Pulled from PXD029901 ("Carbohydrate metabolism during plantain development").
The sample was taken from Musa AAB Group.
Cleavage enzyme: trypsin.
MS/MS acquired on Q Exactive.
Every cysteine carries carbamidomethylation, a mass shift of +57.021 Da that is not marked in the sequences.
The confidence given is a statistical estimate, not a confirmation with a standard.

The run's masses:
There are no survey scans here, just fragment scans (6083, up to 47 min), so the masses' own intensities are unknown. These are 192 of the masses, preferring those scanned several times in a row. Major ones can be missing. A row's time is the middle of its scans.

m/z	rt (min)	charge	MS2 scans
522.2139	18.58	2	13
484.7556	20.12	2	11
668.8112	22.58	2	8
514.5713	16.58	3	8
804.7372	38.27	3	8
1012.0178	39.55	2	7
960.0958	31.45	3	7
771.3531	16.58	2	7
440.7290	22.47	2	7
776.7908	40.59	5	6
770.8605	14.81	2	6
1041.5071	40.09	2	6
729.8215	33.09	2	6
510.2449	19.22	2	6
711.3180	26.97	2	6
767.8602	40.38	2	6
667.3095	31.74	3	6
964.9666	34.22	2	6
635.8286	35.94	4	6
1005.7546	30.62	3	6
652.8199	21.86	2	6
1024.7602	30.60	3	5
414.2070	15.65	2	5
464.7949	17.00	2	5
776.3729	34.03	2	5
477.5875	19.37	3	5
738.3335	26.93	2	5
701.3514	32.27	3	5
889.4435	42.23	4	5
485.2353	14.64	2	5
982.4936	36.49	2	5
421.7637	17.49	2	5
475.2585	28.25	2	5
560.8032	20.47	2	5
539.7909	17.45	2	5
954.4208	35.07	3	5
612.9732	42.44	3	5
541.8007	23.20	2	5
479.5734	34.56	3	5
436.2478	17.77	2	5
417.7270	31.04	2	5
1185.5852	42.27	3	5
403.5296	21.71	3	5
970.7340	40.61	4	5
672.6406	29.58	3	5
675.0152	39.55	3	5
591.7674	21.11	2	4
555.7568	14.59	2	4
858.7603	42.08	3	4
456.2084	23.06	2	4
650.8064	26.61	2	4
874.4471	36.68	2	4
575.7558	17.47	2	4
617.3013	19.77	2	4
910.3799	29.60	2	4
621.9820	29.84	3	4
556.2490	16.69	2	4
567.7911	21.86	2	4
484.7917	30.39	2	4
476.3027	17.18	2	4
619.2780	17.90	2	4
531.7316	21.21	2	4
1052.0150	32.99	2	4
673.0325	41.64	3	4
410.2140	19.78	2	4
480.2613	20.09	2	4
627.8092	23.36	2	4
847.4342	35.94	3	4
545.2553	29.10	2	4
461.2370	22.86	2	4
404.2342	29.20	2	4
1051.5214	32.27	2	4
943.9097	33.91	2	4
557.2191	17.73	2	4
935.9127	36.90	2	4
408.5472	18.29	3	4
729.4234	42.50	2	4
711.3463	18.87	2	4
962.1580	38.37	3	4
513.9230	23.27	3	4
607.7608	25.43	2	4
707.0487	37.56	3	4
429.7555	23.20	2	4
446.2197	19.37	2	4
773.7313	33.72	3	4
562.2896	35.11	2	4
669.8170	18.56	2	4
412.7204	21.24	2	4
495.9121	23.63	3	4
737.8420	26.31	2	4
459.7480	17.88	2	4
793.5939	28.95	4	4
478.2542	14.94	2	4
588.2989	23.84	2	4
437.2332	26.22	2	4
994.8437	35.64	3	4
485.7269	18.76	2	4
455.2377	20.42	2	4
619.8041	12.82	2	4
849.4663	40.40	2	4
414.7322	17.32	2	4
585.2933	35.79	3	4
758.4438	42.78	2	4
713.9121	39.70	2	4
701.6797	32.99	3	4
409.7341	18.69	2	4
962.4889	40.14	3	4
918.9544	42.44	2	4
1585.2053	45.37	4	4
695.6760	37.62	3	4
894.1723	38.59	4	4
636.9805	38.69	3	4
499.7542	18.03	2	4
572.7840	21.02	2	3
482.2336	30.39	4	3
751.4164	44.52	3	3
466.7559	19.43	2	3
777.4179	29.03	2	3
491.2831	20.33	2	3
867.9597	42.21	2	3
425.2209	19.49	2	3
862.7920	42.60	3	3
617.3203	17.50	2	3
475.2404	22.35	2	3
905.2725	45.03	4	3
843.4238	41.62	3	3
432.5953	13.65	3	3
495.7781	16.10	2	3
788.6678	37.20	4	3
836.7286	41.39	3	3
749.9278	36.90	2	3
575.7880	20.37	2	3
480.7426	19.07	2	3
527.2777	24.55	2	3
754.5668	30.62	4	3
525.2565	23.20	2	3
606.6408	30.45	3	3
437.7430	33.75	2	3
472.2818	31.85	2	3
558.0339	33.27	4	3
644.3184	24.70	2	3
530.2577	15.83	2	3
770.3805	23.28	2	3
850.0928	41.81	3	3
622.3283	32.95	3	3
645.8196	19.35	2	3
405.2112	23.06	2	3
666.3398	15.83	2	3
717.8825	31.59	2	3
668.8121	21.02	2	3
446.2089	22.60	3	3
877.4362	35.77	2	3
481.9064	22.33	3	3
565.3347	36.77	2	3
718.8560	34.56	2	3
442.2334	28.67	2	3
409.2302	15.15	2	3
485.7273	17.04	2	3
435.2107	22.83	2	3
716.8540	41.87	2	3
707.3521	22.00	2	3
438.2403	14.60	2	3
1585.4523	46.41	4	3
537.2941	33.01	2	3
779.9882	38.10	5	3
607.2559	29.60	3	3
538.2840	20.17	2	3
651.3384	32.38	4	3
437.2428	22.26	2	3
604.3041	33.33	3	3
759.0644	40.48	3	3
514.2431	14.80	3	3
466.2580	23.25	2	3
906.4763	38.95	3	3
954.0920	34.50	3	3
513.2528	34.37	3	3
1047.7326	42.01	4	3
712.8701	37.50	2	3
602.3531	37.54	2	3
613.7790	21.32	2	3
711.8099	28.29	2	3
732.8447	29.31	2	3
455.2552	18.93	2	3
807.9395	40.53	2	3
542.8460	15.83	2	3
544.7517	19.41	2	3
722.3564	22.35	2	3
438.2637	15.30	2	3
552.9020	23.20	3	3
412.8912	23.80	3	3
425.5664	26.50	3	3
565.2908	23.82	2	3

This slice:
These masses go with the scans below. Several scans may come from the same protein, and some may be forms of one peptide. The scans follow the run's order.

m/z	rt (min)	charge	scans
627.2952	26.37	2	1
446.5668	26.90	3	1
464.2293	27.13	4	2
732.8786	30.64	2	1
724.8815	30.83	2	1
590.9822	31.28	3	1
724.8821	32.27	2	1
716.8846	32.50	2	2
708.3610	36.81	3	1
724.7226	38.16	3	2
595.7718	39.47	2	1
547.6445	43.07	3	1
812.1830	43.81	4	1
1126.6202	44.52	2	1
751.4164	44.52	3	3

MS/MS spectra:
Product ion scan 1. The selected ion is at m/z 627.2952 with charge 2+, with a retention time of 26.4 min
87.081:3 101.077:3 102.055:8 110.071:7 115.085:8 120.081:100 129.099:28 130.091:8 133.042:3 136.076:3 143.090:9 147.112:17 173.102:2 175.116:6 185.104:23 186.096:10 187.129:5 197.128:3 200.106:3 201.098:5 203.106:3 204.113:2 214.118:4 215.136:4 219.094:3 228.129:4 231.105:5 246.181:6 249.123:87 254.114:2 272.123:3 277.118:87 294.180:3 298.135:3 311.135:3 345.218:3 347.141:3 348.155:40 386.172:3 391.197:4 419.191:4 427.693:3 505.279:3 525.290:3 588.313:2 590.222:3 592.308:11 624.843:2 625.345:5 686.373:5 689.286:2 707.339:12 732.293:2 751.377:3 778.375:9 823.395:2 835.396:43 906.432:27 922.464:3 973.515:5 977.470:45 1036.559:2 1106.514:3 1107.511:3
Matched peaks:
ion	m/z
y1 +K	147.11
y2 +V	246.18
y4 +CV	505.28
y5 +S	592.31
y6 +D	707.34
y7 +A	778.38
y8 +G	835.40
y9 +A	906.43
y10 +A	977.47
y11 +E	1106.51
b2 +FE	277.12
b3 +A	348.16
b4 +A	419.19
a2	249.12
a4	391.20
internal EAA-H2O	254.11
internal EAA	272.12
internal SCV	347.14
immonium E	102.06
immonium F	120.08
immonium C(cam)	133.04
y11 isotope	1107.51
What it could be:
- FEAAGADSCVVK - 0.99
Source protein: (wild Malaysian banana) hypothetical protein (GSMUA_94910.1, A0A804KDY5, Musa acuminata)

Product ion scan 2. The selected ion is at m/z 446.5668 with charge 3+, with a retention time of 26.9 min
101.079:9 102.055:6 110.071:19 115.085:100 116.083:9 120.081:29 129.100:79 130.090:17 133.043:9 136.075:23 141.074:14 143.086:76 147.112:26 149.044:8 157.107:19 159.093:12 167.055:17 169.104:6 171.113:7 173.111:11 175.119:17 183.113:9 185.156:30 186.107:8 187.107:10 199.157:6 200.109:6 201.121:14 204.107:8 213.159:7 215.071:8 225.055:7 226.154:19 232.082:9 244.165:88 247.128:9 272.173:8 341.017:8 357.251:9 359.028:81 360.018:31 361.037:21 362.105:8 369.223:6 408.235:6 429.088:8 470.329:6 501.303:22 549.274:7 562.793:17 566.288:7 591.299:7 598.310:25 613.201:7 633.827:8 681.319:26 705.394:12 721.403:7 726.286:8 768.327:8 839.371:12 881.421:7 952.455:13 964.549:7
Matched peaks:
ion	m/z
y1 +K	147.11
y2 +P	244.17
y3 +L	357.25
y4 +L	470.33
y8	964.55
y9++ +C	562.79
y10++ +A	598.31
y11++ +A	633.83
y2-H2O	226.15
a2	115.09
immonium E	102.06
immonium H	110.07
immonium C(cam)	133.04
What it could be:
- AAACEDHILLPK - 0.99
Source protein: (wild Malaysian banana) hypothetical protein (GSMUA_94910.1, A0A804KDY5, Musa acuminata)

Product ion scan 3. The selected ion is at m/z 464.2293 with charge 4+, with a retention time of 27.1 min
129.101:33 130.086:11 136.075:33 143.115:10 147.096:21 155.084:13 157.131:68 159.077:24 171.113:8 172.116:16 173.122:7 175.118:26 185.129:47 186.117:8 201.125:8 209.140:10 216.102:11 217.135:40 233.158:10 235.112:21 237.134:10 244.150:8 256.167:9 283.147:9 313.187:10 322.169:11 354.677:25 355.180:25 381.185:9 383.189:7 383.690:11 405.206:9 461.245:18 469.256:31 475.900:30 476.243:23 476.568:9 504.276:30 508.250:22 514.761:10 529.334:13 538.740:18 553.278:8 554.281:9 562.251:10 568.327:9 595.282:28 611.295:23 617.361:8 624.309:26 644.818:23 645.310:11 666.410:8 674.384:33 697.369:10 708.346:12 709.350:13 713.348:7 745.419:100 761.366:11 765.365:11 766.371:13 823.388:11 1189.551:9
Matched peaks:
ion	m/z
y1 +R	175.12
y4 +NTA	461.25
y5 +Y	624.31
y6 +H	761.37
y6++	381.19
y9++ +GEE	538.74
y10 +L	1189.55
y10++	595.28
y11++ +V	644.82
y12++ +H	713.35
y12+++	475.90
y13+++ +P	508.25
a2	217.14
immonium Y	136.08
What it could be:
- MLSPHVLGEEHYNTAR - 0.99
Source protein: ATP synthase subunit beta (GSMUA_188340.1, A0A8D7AL59, Musa acuminata)

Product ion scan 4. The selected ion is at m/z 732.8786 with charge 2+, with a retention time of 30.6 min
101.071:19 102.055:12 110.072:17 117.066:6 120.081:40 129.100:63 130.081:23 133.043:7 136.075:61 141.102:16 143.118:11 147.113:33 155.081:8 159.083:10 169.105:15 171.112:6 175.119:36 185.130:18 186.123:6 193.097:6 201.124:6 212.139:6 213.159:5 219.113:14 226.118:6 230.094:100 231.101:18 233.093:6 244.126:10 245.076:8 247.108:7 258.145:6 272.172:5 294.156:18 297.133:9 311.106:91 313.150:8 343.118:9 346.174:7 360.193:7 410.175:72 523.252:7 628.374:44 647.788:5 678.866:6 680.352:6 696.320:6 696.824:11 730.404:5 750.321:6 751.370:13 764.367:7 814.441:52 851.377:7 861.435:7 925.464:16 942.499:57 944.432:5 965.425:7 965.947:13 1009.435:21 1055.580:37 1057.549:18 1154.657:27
Matched peaks:
ion	m/z
y1 +R	175.12
y6	628.37
y8 +GE	814.44
y9 +Q	942.50
y10 +I	1055.58
y11 +V	1154.66
b2 +YM(ox)	311.11
b3 +V	410.18
b4 +I	523.25
y9-NH3	925.46
b2-CH4SO	247.11
b3-CH4SO	346.17
internal PG	155.08
internal VI	213.16
internal M(ox)VI	360.19
immonium Q	101.07
immonium E	102.06
immonium Y	136.08
What it could be:
- YM(ox)VIQGEPGSVIR - 0.99
Source protein: a variant or close relative of Profilin (GSMUA_41350.1, A0A804JVG3, Musa acuminata)

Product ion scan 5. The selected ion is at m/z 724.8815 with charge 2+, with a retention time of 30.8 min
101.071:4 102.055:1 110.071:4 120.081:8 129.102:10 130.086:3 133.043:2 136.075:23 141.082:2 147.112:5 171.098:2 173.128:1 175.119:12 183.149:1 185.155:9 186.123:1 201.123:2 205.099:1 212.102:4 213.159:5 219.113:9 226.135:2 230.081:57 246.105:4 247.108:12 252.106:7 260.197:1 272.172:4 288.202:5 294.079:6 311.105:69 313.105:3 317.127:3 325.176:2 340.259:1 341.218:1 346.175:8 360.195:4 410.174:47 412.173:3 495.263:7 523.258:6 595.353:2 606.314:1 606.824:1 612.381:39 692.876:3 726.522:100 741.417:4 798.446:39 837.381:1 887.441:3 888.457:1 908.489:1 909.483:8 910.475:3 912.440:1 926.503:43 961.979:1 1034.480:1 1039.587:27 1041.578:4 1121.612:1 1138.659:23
Matched peaks:
ion	m/z
y1 +R	175.12
y2 +I	288.20
y6	612.38
y7 +E	741.42
y8 +G	798.45
y9 +Q	926.50
y10 +I	1039.59
y11 +V	1138.66
b2 +YM(ox)	311.11
b3 +V	410.17
b4 +I	523.26
b7 +QGE	837.38
y6-NH3	595.35
y9-H2O	908.49
y9-NH3	909.48
b2-CH4SO	247.11
b3-CH4SO	346.18
a4	495.26
internal VI	213.16
internal VIQ	341.22
internal M(ox)VI	360.20
immonium Q	101.07
immonium E	102.06
immonium Y	136.08
What it could be:
- YM(ox)VIQGEPGAVIR - 0.99
Source protein: Profilin (GSMUA_41350.1, A0A804JVG3, Musa acuminata)

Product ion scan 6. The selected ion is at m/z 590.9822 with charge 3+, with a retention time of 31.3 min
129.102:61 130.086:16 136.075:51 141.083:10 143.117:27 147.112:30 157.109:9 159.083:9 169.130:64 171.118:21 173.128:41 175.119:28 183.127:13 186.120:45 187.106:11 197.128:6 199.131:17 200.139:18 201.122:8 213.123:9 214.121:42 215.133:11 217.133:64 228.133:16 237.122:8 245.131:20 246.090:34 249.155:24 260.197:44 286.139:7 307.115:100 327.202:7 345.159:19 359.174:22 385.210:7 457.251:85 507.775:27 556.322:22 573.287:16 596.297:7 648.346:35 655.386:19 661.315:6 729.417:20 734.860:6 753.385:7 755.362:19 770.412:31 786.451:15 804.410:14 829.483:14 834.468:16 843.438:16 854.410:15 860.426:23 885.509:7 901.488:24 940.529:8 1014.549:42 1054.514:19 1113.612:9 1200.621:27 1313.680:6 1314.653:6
Matched peaks:
ion	m/z
y1 +K	147.11
y2 +I	260.20
y7	804.41
y9 +PI	1014.55
y9++	507.78
y11 +GE	1200.62
y12 +I	1313.68
b2 +IM	245.13
b3 +N	359.17
y1-H2O	129.10
y1-NH3	130.09
y12-H2O++	648.35
internal GDI	286.14
internal NVI	327.20
internal MNV	345.16
What it could be:
- IMNVIGEPIDEKGDIK - 0.99
Source protein: ATP synthase subunit beta (GSMUA_188340.1, A0A8D7AL59, Musa acuminata)

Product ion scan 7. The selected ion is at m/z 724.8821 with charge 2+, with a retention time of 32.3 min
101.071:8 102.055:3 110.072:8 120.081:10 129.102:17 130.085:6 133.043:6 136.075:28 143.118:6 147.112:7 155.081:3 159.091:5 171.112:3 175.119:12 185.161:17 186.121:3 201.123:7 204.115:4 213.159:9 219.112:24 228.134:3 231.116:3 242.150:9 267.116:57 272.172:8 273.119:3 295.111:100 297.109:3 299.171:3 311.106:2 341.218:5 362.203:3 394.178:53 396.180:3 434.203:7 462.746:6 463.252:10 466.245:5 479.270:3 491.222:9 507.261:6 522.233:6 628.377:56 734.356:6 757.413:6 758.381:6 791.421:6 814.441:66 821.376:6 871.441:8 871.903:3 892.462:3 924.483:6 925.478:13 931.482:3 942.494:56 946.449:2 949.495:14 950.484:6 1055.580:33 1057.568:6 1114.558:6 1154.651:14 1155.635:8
Compared with scan 4, the neutral mass is about 15.99 Da lighter. Shared peaks include that scan's y1, y6, y8, y9, y10 and y11. Moved by the same mass: scan 4's b2 to 295.11, b3 to 394.18, b4 to 507.26.
Matched peaks:
ion	m/z
y1 +R	175.12
y6	628.38
y7 +E	757.41
y8 +G	814.44
y9 +Q	942.49
y10 +I	1055.58
y11 +V	1154.65
b2 +YM	295.11
b3 +V	394.18
b4 +I	507.26
b7 +QGE	821.38
y9-H2O	924.48
y9-NH3	925.48
y9-H2O++	462.75
a2	267.12
a4	479.27
internal PG	155.08
internal VI	213.16
internal MV	231.12
internal IQ	242.15
internal IQG	299.17
internal VIQ	341.22
immonium Q	101.07
immonium E	102.06
immonium Y	136.08
What it could be:
- YMVIQGEPGSVIR - 0.99
Source protein: a variant or close relative of Profilin (GSMUA_41350.1, A0A804JVG3, Musa acuminata)

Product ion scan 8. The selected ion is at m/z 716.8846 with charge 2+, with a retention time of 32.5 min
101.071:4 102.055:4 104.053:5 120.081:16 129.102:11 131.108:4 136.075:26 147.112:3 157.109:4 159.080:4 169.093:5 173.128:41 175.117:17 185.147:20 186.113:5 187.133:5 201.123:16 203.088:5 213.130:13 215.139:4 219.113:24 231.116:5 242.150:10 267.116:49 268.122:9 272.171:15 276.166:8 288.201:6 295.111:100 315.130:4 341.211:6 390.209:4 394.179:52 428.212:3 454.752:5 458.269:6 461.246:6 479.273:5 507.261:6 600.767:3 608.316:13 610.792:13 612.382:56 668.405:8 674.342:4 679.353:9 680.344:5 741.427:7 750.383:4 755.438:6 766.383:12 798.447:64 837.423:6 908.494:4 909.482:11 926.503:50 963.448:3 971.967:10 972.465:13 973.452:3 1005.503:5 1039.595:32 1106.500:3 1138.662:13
Against scan 5, this peptide measures about 15.99 Da lighter. Recurring here: that scan's y1, y2, y6, y7, y8, y9, y10 and y11. Shifted by that mass: scan 5's b2 to 295.11, b3 to 394.18, b4 to 507.26.
Matched peaks:
ion	m/z
y1 +R	175.12
y2 +I	288.20
y6	612.38
y7 +E	741.43
y8 +G	798.45
y9 +Q	926.50
y10 +I	1039.60
y11 +V	1138.66
b2 +YM	295.11
b3 +V	394.18
b4 +I	507.26
y1-H2O	157.11
y9-H2O	908.49
y9-NH3	909.48
y9-H2O++	454.75
b6-H2O	674.34
a2	267.12
internal MV	231.12
internal IQ	242.15
internal QGE	315.13
internal IQGE	428.21
immonium Q	101.07
immonium E	102.06
immonium M	104.05
immonium Y	136.08
What it could be:
- YMVIQGEPGAVIR - 0.99
Source protein: Profilin (GSMUA_41350.1, A0A804JVG3, Musa acuminata)

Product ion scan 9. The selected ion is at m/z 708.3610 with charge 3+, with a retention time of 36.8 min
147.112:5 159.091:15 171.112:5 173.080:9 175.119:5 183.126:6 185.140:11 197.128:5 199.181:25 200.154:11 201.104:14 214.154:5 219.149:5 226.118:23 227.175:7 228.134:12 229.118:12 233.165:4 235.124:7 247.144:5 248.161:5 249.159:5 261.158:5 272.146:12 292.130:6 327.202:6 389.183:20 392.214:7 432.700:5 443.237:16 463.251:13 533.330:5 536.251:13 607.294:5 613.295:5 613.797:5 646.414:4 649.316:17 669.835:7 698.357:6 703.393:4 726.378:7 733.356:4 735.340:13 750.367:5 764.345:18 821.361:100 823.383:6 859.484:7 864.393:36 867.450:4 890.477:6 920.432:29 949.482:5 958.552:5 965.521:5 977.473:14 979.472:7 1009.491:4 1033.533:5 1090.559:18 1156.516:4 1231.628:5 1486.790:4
Matched peaks:
ion	m/z
y1 +K	147.11
y2 +T	248.16
y4 +GS	392.21
y5 +A	463.25
y7 +GE	649.32
y8 +D	764.35
y9 +G	821.36
y10 +V	920.43
b2 +II	227.18
b8	890.48
b10 +AE	1090.56
a2	199.18
internal PQY	389.18
internal PQYF	536.25
What it could be:
- IIPQYFAGAELVGDGEAGSTK - 0.99
Source protein: (wild Malaysian banana) hypothetical protein (GSMUA_94910.1, A0A804KDY5, Musa acuminata)

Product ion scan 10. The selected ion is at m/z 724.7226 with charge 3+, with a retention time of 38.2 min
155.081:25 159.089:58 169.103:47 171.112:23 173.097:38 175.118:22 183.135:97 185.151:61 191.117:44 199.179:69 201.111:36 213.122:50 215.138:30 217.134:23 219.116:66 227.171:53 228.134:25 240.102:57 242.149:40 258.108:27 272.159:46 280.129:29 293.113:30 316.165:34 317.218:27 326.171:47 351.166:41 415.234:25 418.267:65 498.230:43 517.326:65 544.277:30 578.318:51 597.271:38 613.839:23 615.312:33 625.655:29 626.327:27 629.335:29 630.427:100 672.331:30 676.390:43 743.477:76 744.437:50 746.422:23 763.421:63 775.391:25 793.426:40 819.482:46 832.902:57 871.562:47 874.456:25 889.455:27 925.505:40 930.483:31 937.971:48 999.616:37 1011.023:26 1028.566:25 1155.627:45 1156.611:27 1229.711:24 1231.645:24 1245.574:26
Matched peaks:
ion	m/z
y3 +GIK	317.22
y4 +T	418.27
y5 +V	517.33
y6 +L	630.43
y8 +QI	871.56
y9 +Q	999.62
y11 +TE	1229.71
b6	615.31
b3-H2O	280.13
b4-H2O	351.17
b5-H2O	498.23
What it could be:
- EAPAFVEQATEQQILVTGIK - 0.90
Source protein: ATP synthase subunit beta (GSMUA_188340.1, A0A8D7AL59, Musa acuminata)

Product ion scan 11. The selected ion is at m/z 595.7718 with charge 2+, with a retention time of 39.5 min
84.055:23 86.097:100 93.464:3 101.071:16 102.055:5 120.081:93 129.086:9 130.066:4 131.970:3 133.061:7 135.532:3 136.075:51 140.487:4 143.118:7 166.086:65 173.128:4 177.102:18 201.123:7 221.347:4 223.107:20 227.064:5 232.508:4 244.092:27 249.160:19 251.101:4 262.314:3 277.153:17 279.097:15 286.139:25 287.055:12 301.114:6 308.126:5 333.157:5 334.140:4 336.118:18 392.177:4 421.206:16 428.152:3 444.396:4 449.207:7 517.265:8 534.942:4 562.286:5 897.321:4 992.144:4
Matched peaks:
ion	m/z
y1 +F	166.09
y2 +G	223.11
b3 +LGD	286.14
b5 +YL	562.29
y3-H2O	333.16
y3-NH3	334.14
a2	143.12
internal DQ	244.09
internal YL-CO	249.16
internal DY-CO	251.10
internal YL	277.15
internal DY	279.10
internal DQG	301.11
internal GDY	336.12
immonium L/I	86.10
immonium Q	101.07
immonium F	120.08
immonium Y	136.08
What it could be:
- LGDYLYDQGF - 0.99
Source protein: Profilin (GSMUA_41350.1, A0A804JVG3, Musa acuminata)

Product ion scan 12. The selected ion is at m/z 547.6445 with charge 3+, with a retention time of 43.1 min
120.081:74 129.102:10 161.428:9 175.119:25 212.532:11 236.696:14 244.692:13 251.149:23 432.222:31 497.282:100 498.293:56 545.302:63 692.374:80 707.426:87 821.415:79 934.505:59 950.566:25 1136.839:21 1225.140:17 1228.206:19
Matched peaks:
ion	m/z
y1 +R	175.12
y3 +QE	432.22
y4 +L	545.30
y5 +F	692.37
y6 +E	821.42
y7 +L	934.51
b2 +HL	251.15
b4 +VF	497.28
b6 +PL	707.43
immonium F	120.08
What it could be:
- HLVFPLLEFLQER - 0.99
Source protein: Eukaryotic translation initiation factor 3 subunit E (GSMUA_31630.1, A0A8D7B2Z9, Musa acuminata)

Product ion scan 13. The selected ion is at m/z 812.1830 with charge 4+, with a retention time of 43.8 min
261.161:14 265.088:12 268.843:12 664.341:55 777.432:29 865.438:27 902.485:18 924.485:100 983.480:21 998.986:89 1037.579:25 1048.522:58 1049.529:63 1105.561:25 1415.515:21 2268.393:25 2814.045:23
Matched peaks:
ion	m/z
y5	664.34
y6 +I	777.43
y7 +F	924.49
y8 +L	1037.58
y28+++	1049.53
b19++	998.99
b20++ +V	1048.52
internal LF	261.16
What it could be:
- VGLTGLTVAEHFRDAEGQDVLLFIDNIFR - 0.90
Source protein: ATP synthase subunit beta (GSMUA_188340.1, A0A8D7AL59, Musa acuminata)

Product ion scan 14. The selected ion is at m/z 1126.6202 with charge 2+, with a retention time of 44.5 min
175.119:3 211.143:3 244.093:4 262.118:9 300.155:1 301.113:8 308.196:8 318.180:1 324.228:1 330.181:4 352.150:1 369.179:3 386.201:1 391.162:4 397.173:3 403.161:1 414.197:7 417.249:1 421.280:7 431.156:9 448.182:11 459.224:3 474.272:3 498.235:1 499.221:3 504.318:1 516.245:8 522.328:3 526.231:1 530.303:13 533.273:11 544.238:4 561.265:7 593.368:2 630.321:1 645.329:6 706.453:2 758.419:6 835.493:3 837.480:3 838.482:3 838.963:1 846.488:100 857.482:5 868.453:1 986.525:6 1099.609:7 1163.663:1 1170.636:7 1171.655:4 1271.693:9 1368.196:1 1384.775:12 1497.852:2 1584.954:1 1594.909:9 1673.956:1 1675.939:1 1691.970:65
Matched peaks:
ion	m/z
y1 +R	175.12
y4 +NQI	530.30
y5 +D	645.33
y6 +L	758.42
y7 +V	857.48
y8 +E	986.53
y9 +L	1099.61
y10 +A	1170.64
y11 +T	1271.69
y12 +L	1384.78
y13 +I	1497.85
y14 +P	1594.91
y15 +P	1691.97
y15++	846.49
b2 +FN	262.12
b3 +E	391.16
b4 +G	448.18
b5 +L	561.27
b8 +PPI	868.45
y15-H2O	1673.96
y15-H2O++	837.48
b4-NH3	431.16
b5-NH3	544.24
a5	533.27
internal LP	211.14
internal NE	244.09
internal EGL	300.16
internal NEG	301.11
internal LPP	308.20
internal PIL	324.23
internal NEGL	414.20
internal LPPI	421.28
internal PPILT	522.33
internal PPILTA	593.37
What it could be:
- FNEGLPPILTALEVLDNQIR - 0.99
Source protein: ATP synthase subunit beta (GSMUA_188340.1, A0A8D7AL59, Musa acuminata)

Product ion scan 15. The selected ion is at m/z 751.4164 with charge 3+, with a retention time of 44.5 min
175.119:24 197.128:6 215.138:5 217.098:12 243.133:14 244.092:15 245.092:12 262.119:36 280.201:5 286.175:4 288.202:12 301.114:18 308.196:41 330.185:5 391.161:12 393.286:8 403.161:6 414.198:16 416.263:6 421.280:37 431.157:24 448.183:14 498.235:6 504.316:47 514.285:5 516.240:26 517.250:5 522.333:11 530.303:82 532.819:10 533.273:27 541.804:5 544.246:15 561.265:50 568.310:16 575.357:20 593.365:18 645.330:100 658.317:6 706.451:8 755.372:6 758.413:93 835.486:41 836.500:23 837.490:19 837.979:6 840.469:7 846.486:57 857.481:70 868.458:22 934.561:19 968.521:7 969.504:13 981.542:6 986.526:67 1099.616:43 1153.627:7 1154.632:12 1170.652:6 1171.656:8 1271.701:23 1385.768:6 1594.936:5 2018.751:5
Same neutral mass as scan 14, in a different charge state and at about the same time. Recurring here: that scan's y6, y7, y8, y9, y10, y11, y14 and y15++.
Matched peaks:
ion	m/z
y1 +R	175.12
y2 +I	288.20
y3 +Q	416.26
y4 +N	530.30
y5 +D	645.33
y6 +L	758.41
y7 +V	857.48
y8 +E	986.53
y9 +L	1099.62
y10 +A	1170.65
y11 +T	1271.70
y14 +PIL	1594.94
y15++ +P	846.49
b2 +FN	262.12
b3 +E	391.16
b4 +G	448.18
b5 +L	561.27
b6 +P	658.32
b7 +P	755.37
b8 +I	868.46
b9 +L	981.54
b11 +TA	1153.63
y7-NH3	840.47
y8-H2O	968.52
y8-NH3	969.50
y15-H2O++	837.49
y15-NH3++	837.98
b2-NH3	245.09
b4-NH3	431.16
b5-NH3	544.25
a5	533.27
internal LT-H2O	197.13
internal LT	215.14
internal LE	243.13
internal NE	244.09
internal LTA	286.18
internal NEG	301.11
internal LPP	308.20
internal NEGL	414.20
internal LPPI	421.28
internal PPILTA	593.37
y10 isotope	1171.66
What it could be:
- FNEGLPPILTALEVLDNQIR - 0.99
Source protein: ATP synthase subunit beta (GSMUA_188340.1, A0A8D7AL59, Musa acuminata)

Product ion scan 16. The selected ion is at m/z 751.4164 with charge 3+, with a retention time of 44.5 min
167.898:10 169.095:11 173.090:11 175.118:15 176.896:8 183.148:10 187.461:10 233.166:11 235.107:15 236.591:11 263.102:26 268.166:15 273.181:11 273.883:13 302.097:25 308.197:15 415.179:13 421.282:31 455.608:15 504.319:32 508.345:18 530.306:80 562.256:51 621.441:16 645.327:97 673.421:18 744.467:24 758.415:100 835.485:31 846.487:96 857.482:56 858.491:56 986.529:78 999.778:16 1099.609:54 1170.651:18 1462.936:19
The same precursor as scan 15 and at about the same time. The peaks in common include that scan's y4, y5, y6, y7, y8, y9, y10 and y15++.
Matched peaks:
ion	m/z
y1 +R	175.12
y4 +NQI	530.31
y5 +D	645.33
y6 +L	758.42
y7 +V	857.48
y8 +E	986.53
y9 +L	1099.61
y10 +A	1170.65
y15++	846.49
internal GLP	268.17
internal LPP	308.20
internal LPPI	421.28
y7 isotope	858.49
What it could be:
- FNEGLPPILTALEVLDNQIR - 0.90
Source protein: ATP synthase subunit beta (GSMUA_188340.1, A0A8D7AL59, Musa acuminata)

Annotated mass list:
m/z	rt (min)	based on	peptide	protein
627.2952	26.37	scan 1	FEAAGADSCVVK	(wild Malaysian banana) hypothetical protein (A0A804KDY5)
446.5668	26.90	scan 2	AAACEDHILLPK	(wild Malaysian banana) hypothetical protein (A0A804KDY5)
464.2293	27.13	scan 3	MLSPHVLGEEHYNTAR	ATP synthase subunit beta (A0A8D7AL59)
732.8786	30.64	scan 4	YM(ox)VIQGEPGSVIR	a variant or close relative of Profilin (A0A804JVG3)
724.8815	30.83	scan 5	YM(ox)VIQGEPGAVIR	Profilin (A0A804JVG3)
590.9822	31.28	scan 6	IMNVIGEPIDEKGDIK	ATP synthase subunit beta (A0A8D7AL59)
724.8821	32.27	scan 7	YMVIQGEPGSVIR	a variant or close relative of Profilin (A0A804JVG3)
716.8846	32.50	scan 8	YMVIQGEPGAVIR	Profilin (A0A804JVG3)
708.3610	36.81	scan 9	IIPQYFAGAELVGDGEAGSTK	(wild Malaysian banana) hypothetical protein (A0A804KDY5)
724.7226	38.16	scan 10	EAPAFVEQATEQQILVTGIK	ATP synthase subunit beta (A0A8D7AL59)
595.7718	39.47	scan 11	LGDYLYDQGF	Profilin (A0A804JVG3)
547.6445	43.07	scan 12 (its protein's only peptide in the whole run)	HLVFPLLEFLQER	Eukaryotic translation initiation factor 3 subunit E (A0A8D7B2Z9) (rests on one peptide)
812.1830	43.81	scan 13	VGLTGLTVAEHFRDAEGQDVLLFIDNIFR	ATP synthase subunit beta (A0A8D7AL59)
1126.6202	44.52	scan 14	FNEGLPPILTALEVLDNQIR	ATP synthase subunit beta (A0A8D7AL59)
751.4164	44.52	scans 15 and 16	FNEGLPPILTALEVLDNQIR	ATP synthase subunit beta (A0A8D7AL59)

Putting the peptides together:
- Scans 1, 2 and 9: 3 peptides of (wild Malaysian banana) hypothetical protein (GSMUA_94910.1, A0A804KDY5, Musa acuminata). These scans cover residues 22-54 and 105-116 of its 160 residues.
- Scans 3, 6, 10, 13, 14, 15 and 16: 5 peptides of ATP synthase subunit beta (GSMUA_188340.1, A0A8D7AL59, Musa acuminata). These scans cover residues 99-118, 168-183, 193-212, 320-348 and 445-460 of its 567 residues.
- Scans 4, 5, 7, 8 and 11: 3 peptides of Profilin (GSMUA_41350.1, A0A804JVG3, Musa acuminata) or of its close relatives.